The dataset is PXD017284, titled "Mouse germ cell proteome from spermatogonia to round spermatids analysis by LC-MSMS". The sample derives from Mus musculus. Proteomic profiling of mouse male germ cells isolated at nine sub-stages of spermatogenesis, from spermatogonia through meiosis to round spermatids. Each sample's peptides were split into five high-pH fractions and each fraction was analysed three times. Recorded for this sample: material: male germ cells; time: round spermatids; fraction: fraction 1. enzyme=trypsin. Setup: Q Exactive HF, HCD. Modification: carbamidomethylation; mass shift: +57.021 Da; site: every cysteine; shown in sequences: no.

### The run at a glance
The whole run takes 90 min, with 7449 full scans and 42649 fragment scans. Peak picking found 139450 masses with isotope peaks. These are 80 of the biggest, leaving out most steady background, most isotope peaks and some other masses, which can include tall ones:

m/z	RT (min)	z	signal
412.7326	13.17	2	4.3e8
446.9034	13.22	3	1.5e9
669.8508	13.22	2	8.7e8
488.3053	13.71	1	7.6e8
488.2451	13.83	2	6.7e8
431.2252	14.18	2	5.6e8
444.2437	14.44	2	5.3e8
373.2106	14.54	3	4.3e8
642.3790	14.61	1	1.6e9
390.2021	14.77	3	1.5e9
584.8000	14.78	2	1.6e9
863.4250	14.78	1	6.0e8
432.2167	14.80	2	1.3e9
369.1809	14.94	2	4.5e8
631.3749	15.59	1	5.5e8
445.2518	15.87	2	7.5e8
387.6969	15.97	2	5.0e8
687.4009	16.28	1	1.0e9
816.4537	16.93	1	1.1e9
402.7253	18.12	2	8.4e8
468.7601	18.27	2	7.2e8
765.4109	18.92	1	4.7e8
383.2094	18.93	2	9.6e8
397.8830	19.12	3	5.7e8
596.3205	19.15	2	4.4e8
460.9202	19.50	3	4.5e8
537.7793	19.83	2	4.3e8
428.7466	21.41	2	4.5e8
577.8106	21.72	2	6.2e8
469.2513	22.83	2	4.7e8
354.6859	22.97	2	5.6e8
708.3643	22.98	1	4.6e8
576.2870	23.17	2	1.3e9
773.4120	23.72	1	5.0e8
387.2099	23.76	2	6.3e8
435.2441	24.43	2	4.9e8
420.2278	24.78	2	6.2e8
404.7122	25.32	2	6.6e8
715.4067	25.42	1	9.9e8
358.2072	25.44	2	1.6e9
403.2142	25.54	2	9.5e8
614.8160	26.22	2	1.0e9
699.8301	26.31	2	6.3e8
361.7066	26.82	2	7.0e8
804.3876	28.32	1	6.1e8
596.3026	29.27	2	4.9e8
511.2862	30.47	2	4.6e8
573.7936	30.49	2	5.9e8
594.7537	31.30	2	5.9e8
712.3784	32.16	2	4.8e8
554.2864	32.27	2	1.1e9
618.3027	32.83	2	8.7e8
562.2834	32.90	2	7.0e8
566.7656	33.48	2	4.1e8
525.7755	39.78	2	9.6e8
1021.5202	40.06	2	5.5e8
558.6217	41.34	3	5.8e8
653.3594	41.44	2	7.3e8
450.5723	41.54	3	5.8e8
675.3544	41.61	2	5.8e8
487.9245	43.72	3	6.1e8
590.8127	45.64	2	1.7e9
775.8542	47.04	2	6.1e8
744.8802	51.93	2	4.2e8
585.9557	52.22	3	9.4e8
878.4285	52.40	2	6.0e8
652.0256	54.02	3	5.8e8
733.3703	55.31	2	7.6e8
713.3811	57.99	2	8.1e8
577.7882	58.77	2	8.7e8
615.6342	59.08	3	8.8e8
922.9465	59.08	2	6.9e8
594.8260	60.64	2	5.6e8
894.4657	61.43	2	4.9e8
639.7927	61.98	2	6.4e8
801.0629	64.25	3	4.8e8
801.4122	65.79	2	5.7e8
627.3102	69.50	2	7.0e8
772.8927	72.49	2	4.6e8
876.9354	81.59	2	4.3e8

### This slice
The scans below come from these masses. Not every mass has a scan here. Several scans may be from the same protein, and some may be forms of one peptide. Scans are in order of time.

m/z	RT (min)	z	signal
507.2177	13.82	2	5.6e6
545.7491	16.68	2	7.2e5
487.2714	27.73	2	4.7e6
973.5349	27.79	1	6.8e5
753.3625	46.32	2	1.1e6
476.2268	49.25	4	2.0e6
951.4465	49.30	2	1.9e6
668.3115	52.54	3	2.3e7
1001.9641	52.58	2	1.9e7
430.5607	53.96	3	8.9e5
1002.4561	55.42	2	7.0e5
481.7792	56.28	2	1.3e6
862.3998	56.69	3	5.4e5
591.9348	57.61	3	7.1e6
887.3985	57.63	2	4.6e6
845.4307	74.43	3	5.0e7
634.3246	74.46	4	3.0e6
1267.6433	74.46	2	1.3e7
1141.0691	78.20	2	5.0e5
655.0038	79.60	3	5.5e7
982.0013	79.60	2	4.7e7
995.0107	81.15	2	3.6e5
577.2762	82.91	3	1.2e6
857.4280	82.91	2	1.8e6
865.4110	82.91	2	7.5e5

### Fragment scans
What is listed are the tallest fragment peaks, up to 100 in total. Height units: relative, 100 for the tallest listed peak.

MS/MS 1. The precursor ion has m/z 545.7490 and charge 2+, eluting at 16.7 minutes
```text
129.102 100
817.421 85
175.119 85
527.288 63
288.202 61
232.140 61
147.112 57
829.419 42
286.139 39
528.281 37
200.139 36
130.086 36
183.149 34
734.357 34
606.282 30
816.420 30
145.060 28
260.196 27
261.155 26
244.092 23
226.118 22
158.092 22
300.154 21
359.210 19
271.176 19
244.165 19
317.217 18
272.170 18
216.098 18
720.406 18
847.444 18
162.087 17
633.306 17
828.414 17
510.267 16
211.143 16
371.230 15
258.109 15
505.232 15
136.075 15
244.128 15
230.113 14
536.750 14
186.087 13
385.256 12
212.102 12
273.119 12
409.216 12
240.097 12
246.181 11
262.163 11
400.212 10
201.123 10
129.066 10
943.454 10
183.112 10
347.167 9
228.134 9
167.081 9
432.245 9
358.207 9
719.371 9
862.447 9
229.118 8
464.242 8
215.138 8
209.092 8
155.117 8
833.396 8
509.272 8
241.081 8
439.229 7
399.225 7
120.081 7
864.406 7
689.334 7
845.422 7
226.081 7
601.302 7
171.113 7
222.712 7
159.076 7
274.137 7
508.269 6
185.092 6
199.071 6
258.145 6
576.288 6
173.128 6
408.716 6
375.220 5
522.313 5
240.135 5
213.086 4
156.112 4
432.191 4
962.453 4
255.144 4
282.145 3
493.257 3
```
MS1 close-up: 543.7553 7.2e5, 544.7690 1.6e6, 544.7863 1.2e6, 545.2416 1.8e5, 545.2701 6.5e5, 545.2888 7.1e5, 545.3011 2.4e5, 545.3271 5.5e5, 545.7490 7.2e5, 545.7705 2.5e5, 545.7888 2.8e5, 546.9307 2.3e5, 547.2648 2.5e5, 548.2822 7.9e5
What each peak is:
175.119,y1 +R
272.170,y2 +P
689.334,y6
833.396,y8 +GS
962.453,y9 +E
258.109,b2 +QE
158.092,y1-NH3
255.144,y2-NH3
240.097,b2-H2O
241.081,b2-NH3
230.113,a2
536.750,precursor-H2O^2
Candidate: QEGSGSLCPR
Reliability: strong, 85%
Competing matches: nothing close
Probably mixed in: NEITGHTYR [z=2] - b2 244.092, y3 439.229, y4 576.288, y5 633.306, y6 734.357, y7 847.444

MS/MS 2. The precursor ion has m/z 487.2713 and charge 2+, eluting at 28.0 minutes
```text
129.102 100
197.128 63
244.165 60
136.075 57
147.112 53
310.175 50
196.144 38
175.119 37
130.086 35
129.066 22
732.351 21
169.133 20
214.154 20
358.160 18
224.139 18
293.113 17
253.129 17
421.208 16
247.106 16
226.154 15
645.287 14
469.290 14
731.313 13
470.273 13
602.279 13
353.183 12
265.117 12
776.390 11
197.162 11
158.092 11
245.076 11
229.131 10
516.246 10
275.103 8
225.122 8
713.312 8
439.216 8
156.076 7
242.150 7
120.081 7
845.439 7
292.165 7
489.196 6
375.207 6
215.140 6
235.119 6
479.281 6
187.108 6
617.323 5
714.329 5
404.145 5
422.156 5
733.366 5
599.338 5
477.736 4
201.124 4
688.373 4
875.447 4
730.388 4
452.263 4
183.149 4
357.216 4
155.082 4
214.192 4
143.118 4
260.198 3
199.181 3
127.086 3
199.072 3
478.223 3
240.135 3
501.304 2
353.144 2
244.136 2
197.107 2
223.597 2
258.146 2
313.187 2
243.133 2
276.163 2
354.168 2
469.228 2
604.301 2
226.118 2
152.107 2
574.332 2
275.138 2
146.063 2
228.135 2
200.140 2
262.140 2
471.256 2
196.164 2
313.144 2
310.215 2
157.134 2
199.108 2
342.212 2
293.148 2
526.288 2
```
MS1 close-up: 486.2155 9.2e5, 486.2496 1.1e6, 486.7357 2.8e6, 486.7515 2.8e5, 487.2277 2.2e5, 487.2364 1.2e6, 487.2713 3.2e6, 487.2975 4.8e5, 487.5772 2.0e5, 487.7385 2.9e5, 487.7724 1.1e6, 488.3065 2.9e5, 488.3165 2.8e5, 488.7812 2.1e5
What each peak is:
147.112,y1 +K
244.165,y2 +P
375.207,y3 +M
617.323,y5 +EL
732.351,y6 +N[Deamidated]
845.439,y7 +I
357.216,b3 +KIN[Deamidated]
599.338,b5 +EL
730.388,b6 +M
129.102,y1-H2O
130.086,y1-NH3
226.154,y2-H2O
471.256,y4-NH3
469.228,b4-NH3
235.119,b4-NH3^2
214.192,a2
Candidate: KIN[Deamidated]ELMPK
Reliability: very strong, 99%
Competing matches: nothing close

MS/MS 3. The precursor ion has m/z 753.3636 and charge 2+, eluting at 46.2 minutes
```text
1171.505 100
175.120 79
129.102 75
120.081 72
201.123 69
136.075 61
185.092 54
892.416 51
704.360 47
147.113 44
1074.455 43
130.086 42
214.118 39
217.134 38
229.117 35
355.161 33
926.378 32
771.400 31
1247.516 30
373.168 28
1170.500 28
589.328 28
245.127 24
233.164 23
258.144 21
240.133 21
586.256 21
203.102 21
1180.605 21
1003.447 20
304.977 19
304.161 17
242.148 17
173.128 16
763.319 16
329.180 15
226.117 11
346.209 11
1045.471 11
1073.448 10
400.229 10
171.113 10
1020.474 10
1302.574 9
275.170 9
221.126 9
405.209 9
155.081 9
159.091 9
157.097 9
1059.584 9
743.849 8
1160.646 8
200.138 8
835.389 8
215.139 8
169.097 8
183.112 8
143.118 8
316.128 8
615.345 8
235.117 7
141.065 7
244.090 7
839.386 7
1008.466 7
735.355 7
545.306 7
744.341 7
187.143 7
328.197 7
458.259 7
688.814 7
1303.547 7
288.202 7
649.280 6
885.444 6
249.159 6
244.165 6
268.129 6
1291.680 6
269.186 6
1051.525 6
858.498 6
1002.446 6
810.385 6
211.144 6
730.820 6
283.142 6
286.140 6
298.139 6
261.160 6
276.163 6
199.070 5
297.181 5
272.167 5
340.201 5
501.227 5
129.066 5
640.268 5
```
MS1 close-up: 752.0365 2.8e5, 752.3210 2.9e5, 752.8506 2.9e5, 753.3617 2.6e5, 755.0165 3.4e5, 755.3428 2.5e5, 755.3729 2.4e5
What each peak is:
147.113,y1 +K
346.209,y3 +QA
589.328,y6 +GSV
704.360,y7 +N[Deamidated]
835.389,y8 +M
892.416,y9 +G
1020.474,y10 +Q
229.117,b2 +DL
373.168,b4 +SG
129.102,y1-H2O
130.086,y1-NH3
200.138,y2-H2O
328.197,y3-H2O
329.180,y3-NH3
1003.447,y10-NH3
298.139,b3-H2O
355.161,b4-H2O
201.123,a2
240.133,int(LSG-H2O)
258.144,int(LSG)
Candidate: DLSGLQGMN[Deamidated]GSVQAK
Reliability: very strong, 99%
Competing matches: nothing close

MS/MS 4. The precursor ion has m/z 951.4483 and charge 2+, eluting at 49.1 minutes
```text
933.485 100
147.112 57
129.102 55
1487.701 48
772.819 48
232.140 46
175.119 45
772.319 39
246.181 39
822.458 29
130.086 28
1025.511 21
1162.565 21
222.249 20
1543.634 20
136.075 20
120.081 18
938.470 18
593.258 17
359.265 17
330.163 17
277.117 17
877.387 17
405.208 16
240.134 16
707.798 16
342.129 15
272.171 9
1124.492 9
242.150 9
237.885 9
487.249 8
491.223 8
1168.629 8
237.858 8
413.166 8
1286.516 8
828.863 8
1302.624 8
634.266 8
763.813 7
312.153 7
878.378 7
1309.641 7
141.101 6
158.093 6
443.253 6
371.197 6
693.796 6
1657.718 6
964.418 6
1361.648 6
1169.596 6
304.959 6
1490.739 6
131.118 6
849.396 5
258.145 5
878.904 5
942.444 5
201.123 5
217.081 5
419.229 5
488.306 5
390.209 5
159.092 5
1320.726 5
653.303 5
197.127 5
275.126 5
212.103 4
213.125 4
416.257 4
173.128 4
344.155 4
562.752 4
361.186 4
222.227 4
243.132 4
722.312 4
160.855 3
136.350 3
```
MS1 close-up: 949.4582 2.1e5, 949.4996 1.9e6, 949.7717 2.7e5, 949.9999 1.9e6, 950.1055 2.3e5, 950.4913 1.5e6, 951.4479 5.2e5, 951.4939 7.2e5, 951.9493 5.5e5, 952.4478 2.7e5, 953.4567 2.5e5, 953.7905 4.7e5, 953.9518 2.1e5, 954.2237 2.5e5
What each peak is:
147.112,y1 +K
246.181,y2 +V
359.265,y3 +I
488.306,y4 +E
938.470,y8
1025.511,y9 +S
1162.565,y10 +H
1309.641,y11 +F
258.145,b2 +KE
593.258,b5 +GYD
877.387,b7 +FH
964.418,b8 +S
634.266,b11^2 +SSE
707.798,b12^2 +F
1543.634,b13 +E
772.319,b13^2
828.863,b14^2 +I
129.102,y1-H2O
130.086,y1-NH3
240.134,b2-H2O
722.312,b6-H2O
763.813,b13-NH3^2
942.444,precursor-H2O^2
120.081,imm. F
136.075,imm. Y
772.819,b13^2+i
Candidate: KEGYDFHSSSEFEIVK
Reliability: very strong, 99%
Competing matches: nothing close

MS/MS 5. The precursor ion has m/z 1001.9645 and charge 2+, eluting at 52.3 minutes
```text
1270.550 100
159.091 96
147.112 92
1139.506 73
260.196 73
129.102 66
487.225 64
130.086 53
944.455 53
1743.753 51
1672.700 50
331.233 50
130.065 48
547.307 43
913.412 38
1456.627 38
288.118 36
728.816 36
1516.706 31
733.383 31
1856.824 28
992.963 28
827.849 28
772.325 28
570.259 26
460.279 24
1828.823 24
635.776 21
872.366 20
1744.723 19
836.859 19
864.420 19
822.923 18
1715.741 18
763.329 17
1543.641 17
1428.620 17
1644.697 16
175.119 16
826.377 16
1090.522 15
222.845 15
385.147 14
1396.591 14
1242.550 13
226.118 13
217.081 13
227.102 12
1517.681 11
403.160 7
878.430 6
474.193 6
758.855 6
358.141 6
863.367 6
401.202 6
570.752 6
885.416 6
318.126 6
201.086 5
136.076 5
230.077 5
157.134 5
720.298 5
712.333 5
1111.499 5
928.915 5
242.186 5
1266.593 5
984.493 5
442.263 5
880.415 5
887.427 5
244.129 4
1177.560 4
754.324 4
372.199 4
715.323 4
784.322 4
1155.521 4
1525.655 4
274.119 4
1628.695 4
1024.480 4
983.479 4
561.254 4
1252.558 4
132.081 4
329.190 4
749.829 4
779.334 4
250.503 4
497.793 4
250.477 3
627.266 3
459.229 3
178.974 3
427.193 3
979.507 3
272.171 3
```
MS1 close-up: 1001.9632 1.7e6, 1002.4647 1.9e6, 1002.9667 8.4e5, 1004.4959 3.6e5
What each peak is:
147.112,y1 +K
260.196,y2 +I
331.233,y3 +A
460.279,y4 +E
547.307,y5 +S
733.383,y6 +W
864.420,y7 +M
1090.522,y9 +PE
1177.560,y10 +S
1516.706,y14
758.855,y14^2
887.427,y16^2 +TR
944.455,y17^2 +N
230.077,b2 +DN
487.225,b4 +TR
712.333,b7 +PGA
826.377,b8 +N
913.412,b9 +S
1139.506,b11 +PE
570.259,b11^2
1270.550,b12 +M
635.776,b12^2
1456.627,b13 +W
728.816,b13^2
1543.641,b14 +S
772.325,b14^2
1672.700,b15 +E
836.859,b15^2
1743.753,b16 +A
872.366,b16^2
1856.824,b17 +I
928.915,b17^2
129.102,y1-H2O
130.086,y1-NH3
242.186,y2-H2O
442.263,y4-H2O
878.430,y16-H2O^2
561.254,b11-H2O^2
627.266,b12-NH3^2
720.298,b13-NH3^2
1525.655,b14-H2O
763.329,b14-H2O^2
827.849,b15-H2O^2
863.367,b16-H2O^2
459.229,a4
885.416,a9
1242.550,a12
1644.697,a15
1715.741,a16
1828.823,a17
992.963,precursor-H2O^2
201.086,int(EA)
217.081,int(SE)
226.118,int(PGA)
227.102,int(PE)
274.119,int(WS)
288.118,int(SEA)
318.126,int(MW)
358.141,int(PEM)
372.199,int(NTR)
385.147,int(WSE-H2O)
401.202,int(SEAI)
403.160,int(WSE)
427.193,int(PGANS)
159.091,imm. W
Candidate: DNTRPGANSPEMWSEAIK
Reliability: very strong, 99%
Competing matches: nothing close

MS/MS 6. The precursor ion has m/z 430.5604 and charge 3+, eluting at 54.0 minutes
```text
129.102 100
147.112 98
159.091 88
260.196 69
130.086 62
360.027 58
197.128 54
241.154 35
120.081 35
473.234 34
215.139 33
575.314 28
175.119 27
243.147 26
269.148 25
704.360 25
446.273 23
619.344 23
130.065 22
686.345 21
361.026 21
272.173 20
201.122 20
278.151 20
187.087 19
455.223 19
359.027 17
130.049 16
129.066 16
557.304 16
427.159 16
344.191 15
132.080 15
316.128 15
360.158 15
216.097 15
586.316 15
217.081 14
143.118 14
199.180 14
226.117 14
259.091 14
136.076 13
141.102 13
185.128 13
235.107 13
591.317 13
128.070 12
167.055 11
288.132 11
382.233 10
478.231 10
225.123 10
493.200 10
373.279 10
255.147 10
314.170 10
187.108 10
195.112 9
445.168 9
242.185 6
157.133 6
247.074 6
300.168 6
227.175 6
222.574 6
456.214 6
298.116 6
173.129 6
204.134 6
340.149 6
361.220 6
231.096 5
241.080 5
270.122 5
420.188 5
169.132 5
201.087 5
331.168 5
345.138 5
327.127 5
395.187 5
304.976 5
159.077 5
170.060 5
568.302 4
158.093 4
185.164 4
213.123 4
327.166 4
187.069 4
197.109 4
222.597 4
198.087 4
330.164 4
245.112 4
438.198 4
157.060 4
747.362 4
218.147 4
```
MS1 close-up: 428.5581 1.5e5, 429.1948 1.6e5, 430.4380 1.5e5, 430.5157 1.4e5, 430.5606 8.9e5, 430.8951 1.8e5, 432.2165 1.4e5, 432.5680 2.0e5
What each peak is:
147.112,y1 +K
260.196,y2 +L
446.273,y3 +W
575.314,y4 +E
704.360,y5 +E
243.147,b2 +KN
344.191,b3 +T
473.234,b4 +E
586.316,b5 +L
129.102,y1-H2O
130.086,y1-NH3
242.185,y2-H2O
557.304,y4-H2O
686.345,y5-H2O
226.117,b2-NH3
327.166,b3-NH3
455.223,b4-H2O
456.214,b4-NH3
568.302,b5-H2O
327.127,int(NTE-H2O)
345.138,int(NTE)
427.159,int(EEW-H2O)
445.168,int(EEW)
159.091,imm. W
Candidate: KNTELEEWLK
Reliability: very strong, 99%
Competing matches: nothing close

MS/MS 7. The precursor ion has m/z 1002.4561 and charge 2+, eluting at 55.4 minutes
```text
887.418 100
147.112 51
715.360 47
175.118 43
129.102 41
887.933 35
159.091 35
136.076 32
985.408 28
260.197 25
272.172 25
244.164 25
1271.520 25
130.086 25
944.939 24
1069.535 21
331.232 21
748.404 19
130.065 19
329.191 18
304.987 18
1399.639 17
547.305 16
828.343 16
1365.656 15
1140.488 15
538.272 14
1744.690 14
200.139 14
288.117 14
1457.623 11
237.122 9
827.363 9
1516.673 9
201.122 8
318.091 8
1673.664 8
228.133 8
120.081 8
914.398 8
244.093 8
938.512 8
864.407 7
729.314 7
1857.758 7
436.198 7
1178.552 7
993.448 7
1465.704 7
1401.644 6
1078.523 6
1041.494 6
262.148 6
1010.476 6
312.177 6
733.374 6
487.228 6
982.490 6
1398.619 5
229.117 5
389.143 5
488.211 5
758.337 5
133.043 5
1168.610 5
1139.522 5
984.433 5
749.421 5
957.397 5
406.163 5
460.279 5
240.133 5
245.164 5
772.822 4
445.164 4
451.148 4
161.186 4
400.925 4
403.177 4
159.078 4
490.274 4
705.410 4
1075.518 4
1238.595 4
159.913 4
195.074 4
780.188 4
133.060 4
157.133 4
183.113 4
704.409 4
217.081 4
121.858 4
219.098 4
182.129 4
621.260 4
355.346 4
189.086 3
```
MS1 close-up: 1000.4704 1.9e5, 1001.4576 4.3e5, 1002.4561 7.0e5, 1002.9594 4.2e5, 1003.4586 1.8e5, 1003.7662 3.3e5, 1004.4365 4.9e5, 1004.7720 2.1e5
Relative to scan 5, the neutral mass is about 0.98 Da heavier. Recurring here: that scan's y1, y2, y3, y4, y5, y6 and y16^2. Shifted by that mass: scan 5's b4 to 488.211, b8 to 827.363, b9 to 914.398, b11 to 1140.488, b12 to 1271.520.
What each peak is:
147.112,y1 +K
260.197,y2 +I
331.232,y3 +A
460.279,y4 +E
547.305,y5 +S
733.374,y6 +W
887.418,y16^2
944.939,y17^2 +N[Deamidated]
488.211,b4
827.363,b8
914.398,b9 +S
1140.488,b11 +PE
1271.520,b12 +M
1457.623,b13 +W
729.314,b13^2
772.822,b14^2 +S
1673.664,b15 +E
1744.690,b16 +A
129.102,y1-H2O
130.086,y1-NH3
1401.644,y13-H2O
828.343,b15-H2O^2
993.448,precursor-H2O^2
288.117,int(SEA)
159.091,imm. W
Candidate: DN[Deamidated]TRPGANSPEMWSEAIK
Reliability: strong, 85%
Competing matches: DNTRPGAN[Deamidated]SPEMWSEAIK (very weak, 10%)
Localization is not certain.

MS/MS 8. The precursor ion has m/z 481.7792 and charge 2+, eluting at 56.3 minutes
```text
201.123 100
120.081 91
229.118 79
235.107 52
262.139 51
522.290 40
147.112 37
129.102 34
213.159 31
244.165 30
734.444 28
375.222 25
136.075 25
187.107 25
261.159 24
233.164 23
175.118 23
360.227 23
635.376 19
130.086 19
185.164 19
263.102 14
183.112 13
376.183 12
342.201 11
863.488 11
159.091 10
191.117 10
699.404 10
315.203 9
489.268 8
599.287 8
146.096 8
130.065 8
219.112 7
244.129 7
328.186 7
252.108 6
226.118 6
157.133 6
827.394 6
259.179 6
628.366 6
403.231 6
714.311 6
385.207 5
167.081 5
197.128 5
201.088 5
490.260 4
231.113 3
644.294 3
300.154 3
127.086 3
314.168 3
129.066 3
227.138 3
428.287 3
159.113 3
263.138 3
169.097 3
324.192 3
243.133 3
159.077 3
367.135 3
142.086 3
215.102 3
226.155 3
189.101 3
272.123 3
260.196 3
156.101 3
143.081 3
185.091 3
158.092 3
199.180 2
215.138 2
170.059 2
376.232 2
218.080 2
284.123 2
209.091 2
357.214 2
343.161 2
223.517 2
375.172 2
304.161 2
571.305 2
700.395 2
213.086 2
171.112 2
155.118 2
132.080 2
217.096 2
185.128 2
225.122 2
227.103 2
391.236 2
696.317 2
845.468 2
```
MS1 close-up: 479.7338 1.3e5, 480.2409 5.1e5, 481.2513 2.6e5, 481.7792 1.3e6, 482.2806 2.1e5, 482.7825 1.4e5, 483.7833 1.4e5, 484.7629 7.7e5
What each peak is:
147.112,y1 +K
262.139,y2 +D
375.222,y3 +I
522.290,y4 +F
635.376,y5 +I
734.444,y6 +V
863.488,y7 +E
229.118,b2 +VE
328.186,b3 +V
129.102,y1-H2O
130.086,y1-NH3
244.129,y2-H2O
357.214,y3-H2O
845.468,y7-H2O
201.123,a2
185.164,int(VI-CO)
213.159,int(VI)
233.164,int(IF-CO)
261.159,int(IF)
324.192,int(EVI-H2O)
342.201,int(EVI)
360.227,int(VIF)
376.183,int(FID)
489.268,int(EVIF)
120.081,imm. F
Candidate: VEVIFIDK
Reliability: very strong, 99%
Competing matches: nothing close

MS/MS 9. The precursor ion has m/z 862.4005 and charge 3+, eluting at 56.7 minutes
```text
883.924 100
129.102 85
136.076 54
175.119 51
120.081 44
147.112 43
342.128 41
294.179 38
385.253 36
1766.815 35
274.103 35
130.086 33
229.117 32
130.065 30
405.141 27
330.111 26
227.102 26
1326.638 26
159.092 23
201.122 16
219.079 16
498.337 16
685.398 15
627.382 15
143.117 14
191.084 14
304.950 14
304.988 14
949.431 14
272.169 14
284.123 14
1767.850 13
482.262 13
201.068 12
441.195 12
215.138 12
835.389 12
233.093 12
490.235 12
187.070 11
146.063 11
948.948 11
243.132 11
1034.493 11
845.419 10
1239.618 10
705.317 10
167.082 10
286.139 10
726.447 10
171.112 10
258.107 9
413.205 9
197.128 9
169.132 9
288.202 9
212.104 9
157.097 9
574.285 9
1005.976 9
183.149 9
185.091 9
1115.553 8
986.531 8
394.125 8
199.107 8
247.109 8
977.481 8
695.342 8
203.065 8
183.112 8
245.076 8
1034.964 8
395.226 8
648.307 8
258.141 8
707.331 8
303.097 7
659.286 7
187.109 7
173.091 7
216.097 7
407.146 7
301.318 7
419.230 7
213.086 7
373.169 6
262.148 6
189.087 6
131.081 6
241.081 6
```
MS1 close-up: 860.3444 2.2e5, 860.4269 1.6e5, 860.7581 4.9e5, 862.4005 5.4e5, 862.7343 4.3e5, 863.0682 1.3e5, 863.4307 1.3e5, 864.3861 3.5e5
What each peak is:
147.112,y1 +K
294.179,y2 +F
395.226,y3 +T
482.262,y4 +S
1239.618,y11
1326.638,y12 +S
835.389,y15^2 +EDV
1766.815,y16 +P
883.924,y16^2
1034.493,y19^2 +DSV
219.079,b2 +MS
405.141,b4 +EG
129.102,y1-H2O
130.086,y1-NH3
201.068,b2-H2O
330.111,b3-H2O
191.084,a2
274.103,int(SEG)
286.139,int(GID)
342.128,int(PED)
373.169,int(GIDS)
441.195,int(VPED)
120.081,imm. F
Candidate: MSEGIDSVPEDVSGTKDDQISTFK
Reliability: strong, 90%
Competing matches: nothing close

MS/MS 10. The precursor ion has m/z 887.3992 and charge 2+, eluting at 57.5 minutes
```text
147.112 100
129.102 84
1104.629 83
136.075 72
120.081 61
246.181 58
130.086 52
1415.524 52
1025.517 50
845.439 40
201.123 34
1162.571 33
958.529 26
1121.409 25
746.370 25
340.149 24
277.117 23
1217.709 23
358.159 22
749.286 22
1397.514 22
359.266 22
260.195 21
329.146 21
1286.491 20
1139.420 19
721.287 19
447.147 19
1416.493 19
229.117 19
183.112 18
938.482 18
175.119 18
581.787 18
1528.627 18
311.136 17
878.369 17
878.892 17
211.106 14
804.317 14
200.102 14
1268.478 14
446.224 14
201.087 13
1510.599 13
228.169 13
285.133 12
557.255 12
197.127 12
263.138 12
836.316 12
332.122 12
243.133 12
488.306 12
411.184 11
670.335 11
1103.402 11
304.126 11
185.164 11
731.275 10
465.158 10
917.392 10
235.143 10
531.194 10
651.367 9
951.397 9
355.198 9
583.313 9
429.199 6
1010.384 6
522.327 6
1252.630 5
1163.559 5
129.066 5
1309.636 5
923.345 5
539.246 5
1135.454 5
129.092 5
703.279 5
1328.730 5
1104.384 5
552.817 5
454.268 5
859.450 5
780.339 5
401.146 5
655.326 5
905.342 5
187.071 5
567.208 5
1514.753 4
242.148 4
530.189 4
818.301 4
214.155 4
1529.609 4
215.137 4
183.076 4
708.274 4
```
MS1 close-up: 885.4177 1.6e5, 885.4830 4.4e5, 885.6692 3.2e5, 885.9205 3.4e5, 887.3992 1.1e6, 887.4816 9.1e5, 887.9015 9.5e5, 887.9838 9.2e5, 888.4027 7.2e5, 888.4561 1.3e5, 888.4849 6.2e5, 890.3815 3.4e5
Against scan 4, the neutral mass is about 128.10 Da lighter. Shared peaks include that scan's y1, y2, y3, y4, y8, y9, y10 and y11. Moved by the same mass, divided by the ion's charge: scan 4's b5 to 465.158 (b4 here), b7 to 749.286 (b6 here), b8 to 836.316 (b7 here), b13 to 1415.524 (b12 here), b13^2 to 708.274 (b12^2 here).
What each peak is:
147.112,y1 +K
246.181,y2 +V
359.266,y3 +I
488.306,y4 +E
938.482,y8
1025.517,y9 +S
1162.571,y10 +H
581.787,y10^2
1309.636,y11 +F
655.326,y11^2
187.071,b2 +EG
465.158,b4 +YD
749.286,b6 +FH
836.316,b7 +S
923.345,b8 +S
1010.384,b9 +S
1139.420,b10 +E
1286.491,b11 +F
1415.524,b12 +E
708.274,b12^2
1528.627,b13 +I
129.102,y1-H2O
130.086,y1-NH3
228.169,y2-H2O
332.122,b3-H2O
447.147,b4-H2O
731.275,b6-H2O
818.301,b7-H2O
905.342,b8-H2O
1121.409,b10-H2O
1268.478,b11-H2O
1397.514,b12-H2O
1510.599,b13-H2O
721.287,a6
878.892,precursor-NH3^2
215.137,int(EI-CO)
243.133,int(EI)
277.117,int(EF)
285.133,int(FH)
120.081,imm. F
136.075,imm. Y
Candidate: EGYDFHSSSEFEIVK
Reliability: very strong, 99%
Competing matches: nothing close

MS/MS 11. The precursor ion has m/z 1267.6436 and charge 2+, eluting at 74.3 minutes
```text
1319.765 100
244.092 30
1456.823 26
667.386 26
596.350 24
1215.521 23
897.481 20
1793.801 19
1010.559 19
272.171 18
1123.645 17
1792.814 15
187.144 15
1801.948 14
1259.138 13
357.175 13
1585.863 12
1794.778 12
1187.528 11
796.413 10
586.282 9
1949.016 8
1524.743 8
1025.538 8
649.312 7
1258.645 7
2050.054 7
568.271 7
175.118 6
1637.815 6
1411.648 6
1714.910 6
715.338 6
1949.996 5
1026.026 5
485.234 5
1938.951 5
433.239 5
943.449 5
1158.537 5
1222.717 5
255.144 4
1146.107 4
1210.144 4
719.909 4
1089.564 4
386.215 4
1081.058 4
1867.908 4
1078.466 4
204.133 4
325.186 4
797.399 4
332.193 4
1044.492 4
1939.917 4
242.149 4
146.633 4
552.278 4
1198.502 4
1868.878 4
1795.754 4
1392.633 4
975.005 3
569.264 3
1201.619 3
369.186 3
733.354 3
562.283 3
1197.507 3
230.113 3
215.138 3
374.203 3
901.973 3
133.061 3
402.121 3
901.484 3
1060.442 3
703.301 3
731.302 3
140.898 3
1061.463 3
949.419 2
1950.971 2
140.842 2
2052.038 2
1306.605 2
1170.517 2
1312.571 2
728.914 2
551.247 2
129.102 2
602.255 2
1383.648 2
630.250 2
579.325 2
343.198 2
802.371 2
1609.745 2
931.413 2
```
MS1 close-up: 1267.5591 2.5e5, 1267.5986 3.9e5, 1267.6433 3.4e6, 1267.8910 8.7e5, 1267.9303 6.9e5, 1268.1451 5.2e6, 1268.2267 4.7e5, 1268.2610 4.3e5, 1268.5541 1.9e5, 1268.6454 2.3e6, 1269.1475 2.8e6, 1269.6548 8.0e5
What each peak is:
175.118,y1 +R
272.171,y2 +P
386.215,y3 +N
596.350,y5 +PL
667.386,y6 +A
897.481,y8 +TE
1010.559,y9 +L
1123.645,y10 +L
1222.717,y11 +V
1319.765,y12 +P
1456.823,y13 +H
728.914,y13^2
1585.863,y14 +E
1714.910,y15 +E
1801.948,y16 +S
901.484,y16^2
1949.016,y17 +F
975.005,y17^2
2050.054,y18 +T
1025.538,y18^2
1089.564,y19^2 +Q
1146.107,y20^2 +L
1210.144,y21^2 +Q
244.092,b2 +DQ
357.175,b3 +L
485.234,b4 +Q
586.282,b5 +T
733.354,b6 +F
949.419,b8 +SE
1078.466,b9 +E
1215.521,b10 +H
1312.571,b11 +P
1411.648,b12 +V
1524.743,b13 +L
1637.815,b14 +L
1867.908,b16 +TE
1938.951,b17 +A
255.144,y2-NH3
369.186,y3-NH3
579.325,y5-NH3
719.909,y13-H2O^2
1081.058,y19-NH3^2
1201.619,y21-NH3^2
568.271,b5-H2O
715.338,b6-H2O
802.371,b7-H2O
931.413,b8-H2O
1197.507,b10-H2O
1198.502,b10-NH3
1187.528,a10
1383.648,a12
1258.645,precursor-H2O^2
1259.138,precursor-NH3^2
187.144,int(LT-CO)
215.138,int(LT)
230.113,int(QT)
242.149,int(QL)
325.186,int(PLN)
343.198,int(LQT)
Candidate: DQLQTFSEEHPVLLTEAPLNPR
Reliability: very strong, 99%
Competing matches: nothing close

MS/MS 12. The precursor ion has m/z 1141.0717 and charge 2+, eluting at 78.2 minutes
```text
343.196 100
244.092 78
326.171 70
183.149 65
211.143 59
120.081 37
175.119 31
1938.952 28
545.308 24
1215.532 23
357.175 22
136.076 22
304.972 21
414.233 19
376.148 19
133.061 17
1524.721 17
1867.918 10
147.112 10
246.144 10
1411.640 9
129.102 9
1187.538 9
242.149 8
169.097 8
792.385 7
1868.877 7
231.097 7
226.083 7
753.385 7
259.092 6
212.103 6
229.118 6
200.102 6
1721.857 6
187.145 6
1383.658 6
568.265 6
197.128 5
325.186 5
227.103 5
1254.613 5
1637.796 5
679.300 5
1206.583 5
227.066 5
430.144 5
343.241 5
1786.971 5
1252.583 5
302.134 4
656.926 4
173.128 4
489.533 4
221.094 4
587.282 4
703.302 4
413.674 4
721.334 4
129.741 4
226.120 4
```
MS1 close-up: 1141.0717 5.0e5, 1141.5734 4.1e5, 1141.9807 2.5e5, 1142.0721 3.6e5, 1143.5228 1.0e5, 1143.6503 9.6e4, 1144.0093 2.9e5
Compared with scan 11, the neutral mass is about 253.14 Da lighter. Recurring here: that scan's b2, b3, b10, b12, b13, b14, b16 and b17. Moved by the same mass: scan 11's y5 to 343.196 (y3 here), y6 to 414.233 (y4 here).
What each peak is:
133.061,y1 +N
246.144,y2 +L
343.196,y3 +P
414.233,y4 +A
244.092,b2 +DQ
357.175,b3 +L
1215.532,b10
1411.640,b12 +PV
1524.721,b13 +L
1637.796,b14 +L
1867.918,b16 +TE
1938.952,b17 +A
229.118,y2-NH3
325.186,y3-H2O
326.171,y3-NH3
226.083,b2-H2O
227.066,b2-NH3
568.265,b5-H2O
1721.857,b15-NH3
1383.658,a12
169.097,int(AP)
183.149,int(PL-CO)
197.128,int(PV)
211.143,int(PL)
231.097,int(TE)
242.149,int(QL)
259.092,int(EE)
302.134,int(TEA)
120.081,imm. F
Candidate: DQLQTFSEEHPVLLTEAPLN
Reliability: very strong, 99%
Competing matches: nothing close

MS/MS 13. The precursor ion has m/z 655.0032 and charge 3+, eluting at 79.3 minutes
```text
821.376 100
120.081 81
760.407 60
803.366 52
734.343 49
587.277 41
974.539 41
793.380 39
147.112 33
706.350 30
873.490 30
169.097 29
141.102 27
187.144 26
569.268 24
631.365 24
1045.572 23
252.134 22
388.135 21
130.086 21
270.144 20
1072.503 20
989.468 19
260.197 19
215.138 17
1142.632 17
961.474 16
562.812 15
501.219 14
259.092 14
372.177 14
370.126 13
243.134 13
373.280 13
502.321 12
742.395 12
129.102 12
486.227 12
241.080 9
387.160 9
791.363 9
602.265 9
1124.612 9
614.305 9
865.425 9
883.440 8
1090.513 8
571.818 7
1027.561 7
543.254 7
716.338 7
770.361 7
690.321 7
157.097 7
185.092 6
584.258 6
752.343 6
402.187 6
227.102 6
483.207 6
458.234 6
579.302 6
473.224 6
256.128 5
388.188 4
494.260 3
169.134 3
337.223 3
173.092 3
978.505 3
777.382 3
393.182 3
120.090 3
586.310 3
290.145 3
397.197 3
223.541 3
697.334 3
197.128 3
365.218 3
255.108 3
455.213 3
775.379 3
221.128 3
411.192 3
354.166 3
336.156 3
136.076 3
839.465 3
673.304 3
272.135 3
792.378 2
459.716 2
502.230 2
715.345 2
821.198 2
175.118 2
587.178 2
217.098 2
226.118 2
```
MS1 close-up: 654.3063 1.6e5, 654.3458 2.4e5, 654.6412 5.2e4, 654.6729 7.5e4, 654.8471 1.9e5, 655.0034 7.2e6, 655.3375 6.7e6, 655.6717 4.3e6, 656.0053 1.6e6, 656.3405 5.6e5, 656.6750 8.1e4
What each peak is:
147.112,y1 +K
260.197,y2 +I
373.280,y3 +L
187.144,y3^2
502.321,y4 +E
631.365,y5 +E
760.407,y6 +E
873.490,y7 +I
974.539,y8 +T
1045.572,y9 +A
1142.632,y10 +P
571.818,y10^2
272.135,b2 +DR
387.160,b3 +D
486.227,b4 +V
587.277,b5 +T
734.343,b6 +F
821.376,b7 +S
411.192,b7^2
459.716,b8^2 +P
989.468,b9 +A
1090.513,b10 +T
129.102,y1-H2O
130.086,y1-NH3
742.395,y6-H2O
1027.561,y9-H2O
1124.612,y10-H2O
562.812,y10-H2O^2
255.108,b2-NH3
569.268,b5-H2O
716.338,b6-H2O
803.366,b7-H2O
402.187,b7-H2O^2
1072.503,b10-H2O
458.234,a4
706.350,a6
793.380,a7
961.474,a9
141.102,int(PA-CO)
157.097,int(SP-CO)
169.097,int(PA)
173.092,int(AT)
185.092,int(SP)
197.128,int(TI-H2O)
215.138,int(TI)
241.080,int(EE-H2O)
243.134,int(IE)
252.134,int(PAT-H2O)
256.128,int(SPA)
259.092,int(EE)
270.144,int(PAT)
336.156,int(TFS)
354.166,int(IEE-H2O)
370.126,int(EEE-H2O)
372.177,int(IEE)
388.135,int(EEE)
473.224,int(TIEE)
501.219,int(IEEE)
120.081,imm. F
Candidate: DRDVTFSPATIEEELIK
Reliability: very strong, 99%
Competing matches: nothing close

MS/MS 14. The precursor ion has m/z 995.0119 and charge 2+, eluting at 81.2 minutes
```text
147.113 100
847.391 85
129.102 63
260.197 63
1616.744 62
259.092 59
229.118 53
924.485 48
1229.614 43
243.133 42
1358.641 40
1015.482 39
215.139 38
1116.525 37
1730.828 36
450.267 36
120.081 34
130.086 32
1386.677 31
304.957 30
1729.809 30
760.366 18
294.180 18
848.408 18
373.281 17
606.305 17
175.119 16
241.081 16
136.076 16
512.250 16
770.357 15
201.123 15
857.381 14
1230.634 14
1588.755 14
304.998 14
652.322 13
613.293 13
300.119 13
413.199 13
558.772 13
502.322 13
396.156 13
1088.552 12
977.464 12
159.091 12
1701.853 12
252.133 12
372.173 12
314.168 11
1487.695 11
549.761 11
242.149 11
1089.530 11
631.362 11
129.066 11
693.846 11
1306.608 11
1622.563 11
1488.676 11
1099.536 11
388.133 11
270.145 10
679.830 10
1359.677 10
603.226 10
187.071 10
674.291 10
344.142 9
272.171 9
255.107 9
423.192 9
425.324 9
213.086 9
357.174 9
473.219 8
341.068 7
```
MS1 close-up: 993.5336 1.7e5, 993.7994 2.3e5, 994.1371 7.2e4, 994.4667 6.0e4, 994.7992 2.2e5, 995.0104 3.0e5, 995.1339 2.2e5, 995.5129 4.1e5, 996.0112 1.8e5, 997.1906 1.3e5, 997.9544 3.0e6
What each peak is: nothing assigned
Candidate: no peptide assigned

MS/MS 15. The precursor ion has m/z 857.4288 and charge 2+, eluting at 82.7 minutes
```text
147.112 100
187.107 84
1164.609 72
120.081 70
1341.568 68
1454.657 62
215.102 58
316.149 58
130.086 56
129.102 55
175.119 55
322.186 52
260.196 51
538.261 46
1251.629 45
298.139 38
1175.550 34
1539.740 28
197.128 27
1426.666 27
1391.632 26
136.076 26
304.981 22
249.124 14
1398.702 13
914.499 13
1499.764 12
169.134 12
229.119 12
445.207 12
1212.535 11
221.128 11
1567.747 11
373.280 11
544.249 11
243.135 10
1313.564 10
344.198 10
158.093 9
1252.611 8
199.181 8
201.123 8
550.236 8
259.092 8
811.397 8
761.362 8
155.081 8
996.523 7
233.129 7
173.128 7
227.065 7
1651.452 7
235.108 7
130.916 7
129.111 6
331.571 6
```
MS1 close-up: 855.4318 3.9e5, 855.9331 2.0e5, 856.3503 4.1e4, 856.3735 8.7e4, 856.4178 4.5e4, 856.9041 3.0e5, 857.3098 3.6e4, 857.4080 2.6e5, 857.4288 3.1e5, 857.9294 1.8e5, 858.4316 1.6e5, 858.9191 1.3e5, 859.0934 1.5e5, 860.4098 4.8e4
Relative to scan 13, this peptide measures about 249.14 Da lighter. Shared peaks include that scan's y1, y2 and y3.
What each peak is:
147.112,y1 +K
260.196,y2 +I
373.280,y3 +L
996.523,y8
1164.609,y10 +PA
1251.629,y11 +S
1398.702,y12 +F
1499.764,y13 +T
215.102,b2 +DV
316.149,b3 +T
1212.535,b11
1341.568,b12 +E
1454.657,b13 +L
1567.747,b14 +I
129.102,y1-H2O
130.086,y1-NH3
298.139,b3-H2O
445.207,b4-H2O
187.107,a2
1426.666,a13
173.128,int(VT-CO)
201.123,int(VT)
221.128,int(TF-CO)
235.108,int(FS)
243.135,int(EL)
249.124,int(TF)
259.092,int(EE)
120.081,imm. F
Candidate: DVTFSPATIEEELIK with a sodium ion in place of a proton (+21.982 Da); the site is not settled
Reliability: strong, 90%
Competing matches: nothing close

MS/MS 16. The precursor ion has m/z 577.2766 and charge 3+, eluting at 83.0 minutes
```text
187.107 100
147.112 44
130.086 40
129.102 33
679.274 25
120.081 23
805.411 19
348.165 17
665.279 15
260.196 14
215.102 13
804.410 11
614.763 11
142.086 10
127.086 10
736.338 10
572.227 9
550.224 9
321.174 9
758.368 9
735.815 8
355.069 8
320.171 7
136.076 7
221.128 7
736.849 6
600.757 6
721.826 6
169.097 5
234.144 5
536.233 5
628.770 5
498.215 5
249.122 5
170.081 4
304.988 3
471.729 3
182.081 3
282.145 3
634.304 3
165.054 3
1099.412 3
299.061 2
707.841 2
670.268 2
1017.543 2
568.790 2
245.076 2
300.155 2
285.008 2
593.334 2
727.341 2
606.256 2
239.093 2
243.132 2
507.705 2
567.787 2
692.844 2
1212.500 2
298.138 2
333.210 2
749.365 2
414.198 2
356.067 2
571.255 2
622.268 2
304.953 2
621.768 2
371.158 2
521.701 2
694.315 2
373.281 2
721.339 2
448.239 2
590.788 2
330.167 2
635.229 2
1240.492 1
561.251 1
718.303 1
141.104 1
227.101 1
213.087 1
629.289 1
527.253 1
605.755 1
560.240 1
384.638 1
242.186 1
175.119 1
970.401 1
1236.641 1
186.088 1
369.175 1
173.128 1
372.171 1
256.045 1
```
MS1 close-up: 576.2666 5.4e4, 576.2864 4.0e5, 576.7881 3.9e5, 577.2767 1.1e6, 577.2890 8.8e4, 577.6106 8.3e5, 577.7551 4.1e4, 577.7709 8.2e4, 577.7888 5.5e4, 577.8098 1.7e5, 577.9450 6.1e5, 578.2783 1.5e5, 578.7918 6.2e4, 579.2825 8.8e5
Relative to scan 15, this peptide measures about 15.96 Da heavier. Recurring here: scan 15's b2, y1, y2 and y3.
What each peak is:
147.112,y1 +K
260.196,y2 +I
373.281,y3 +L
590.788,y10^2
634.304,y11^2 +S
707.841,y12^2 +F
758.368,y13^2 +T
215.102,b2 +DV
129.102,y1-H2O
130.086,y1-NH3
242.186,y2-H2O
749.365,y13-H2O^2
298.138,b3-H2O
629.289,b6-H2O
187.107,a2
141.104,int(PA-CO)
169.097,int(PA)
221.128,int(TF-CO)
243.132,int(EL)
249.122,int(TF)
120.081,imm. F
Candidate: DVTFSPATIEEELIK with a calcium ion in place of two protons (+37.947 Da) (unlocalised)
Reliability: strong, 90%
Competing matches: nothing close

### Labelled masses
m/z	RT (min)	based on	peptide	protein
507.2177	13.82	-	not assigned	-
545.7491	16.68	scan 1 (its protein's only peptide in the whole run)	QEGSGSLCPR	Jcad (rests on one peptide)
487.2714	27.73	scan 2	KIN[Deamidated]ELMPK	Manf
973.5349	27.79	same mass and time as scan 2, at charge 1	KIN[Deamidated]ELMPK	Manf
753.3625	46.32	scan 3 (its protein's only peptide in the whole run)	DLSGLQGMN[Deamidated]GSVQAK	Pikfyve (rests on one peptide)
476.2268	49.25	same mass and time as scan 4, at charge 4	KEGYDFHSSSEFEIVK	Actr1a
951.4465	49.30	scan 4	KEGYDFHSSSEFEIVK	Actr1a
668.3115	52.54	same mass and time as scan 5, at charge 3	DNTRPGANSPEMWSEAIK	Ddx1
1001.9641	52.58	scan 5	DNTRPGANSPEMWSEAIK	Ddx1
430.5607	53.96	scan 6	KNTELEEWLK	Nbn
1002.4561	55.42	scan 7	DN[Deamidated]TRPGANSPEMWSEAIK (site uncertain)	Ddx1
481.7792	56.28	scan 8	VEVIFIDK	Fscb
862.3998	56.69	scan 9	MSEGIDSVPEDVSGTKDDQISTFK	Fscb
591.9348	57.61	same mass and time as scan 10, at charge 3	EGYDFHSSSEFEIVK	Actr1a
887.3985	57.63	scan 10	EGYDFHSSSEFEIVK	Actr1a
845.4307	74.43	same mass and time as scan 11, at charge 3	DQLQTFSEEHPVLLTEAPLNPR	Actr1a
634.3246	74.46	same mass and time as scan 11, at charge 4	DQLQTFSEEHPVLLTEAPLNPR	Actr1a
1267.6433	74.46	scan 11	DQLQTFSEEHPVLLTEAPLNPR	Actr1a
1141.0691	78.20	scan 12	DQLQTFSEEHPVLLTEAPLN	Actr1a (or a close relative)
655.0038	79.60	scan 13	DRDVTFSPATIEEELIK	Manf
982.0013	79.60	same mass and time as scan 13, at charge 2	DRDVTFSPATIEEELIK	Manf
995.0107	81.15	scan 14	not assigned	-
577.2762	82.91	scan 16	DVTFSPATIEEELIK and a calcium ion in place of two protons (+37.947 Da), position not fixed by the fragments	Manf
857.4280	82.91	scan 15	DVTFSPATIEEELIK + a sodium ion in place of a proton (+21.982 Da) (site open)	Manf
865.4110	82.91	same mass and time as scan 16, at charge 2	DVTFSPATIEEELIK, carrying a calcium ion in place of two protons (+37.947 Da) at an undetermined site	Manf

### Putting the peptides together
- Scans 2, 13, 15 and 16: 3 peptides of Mesencephalic astrocyte-derived neurotrophic factor (Manf, Q9CXI5). These scans cover residues 43-59 and 160-167 of its 179 residues.
- Scans 4, 10, 11 and 12: 4 peptides of Alpha-centractin (Actr1a, P61164). These scans cover residues 97-118 and 200-215 of its 376 residues. 1 of the peptides could also come from a close relative.
- Scans 8 and 9: 2 peptides of Fibrous sheath CABYR-binding protein (Fscb, A1EGX6). These scans cover residues 110-117 and 1040-1063 of its 1074 residues.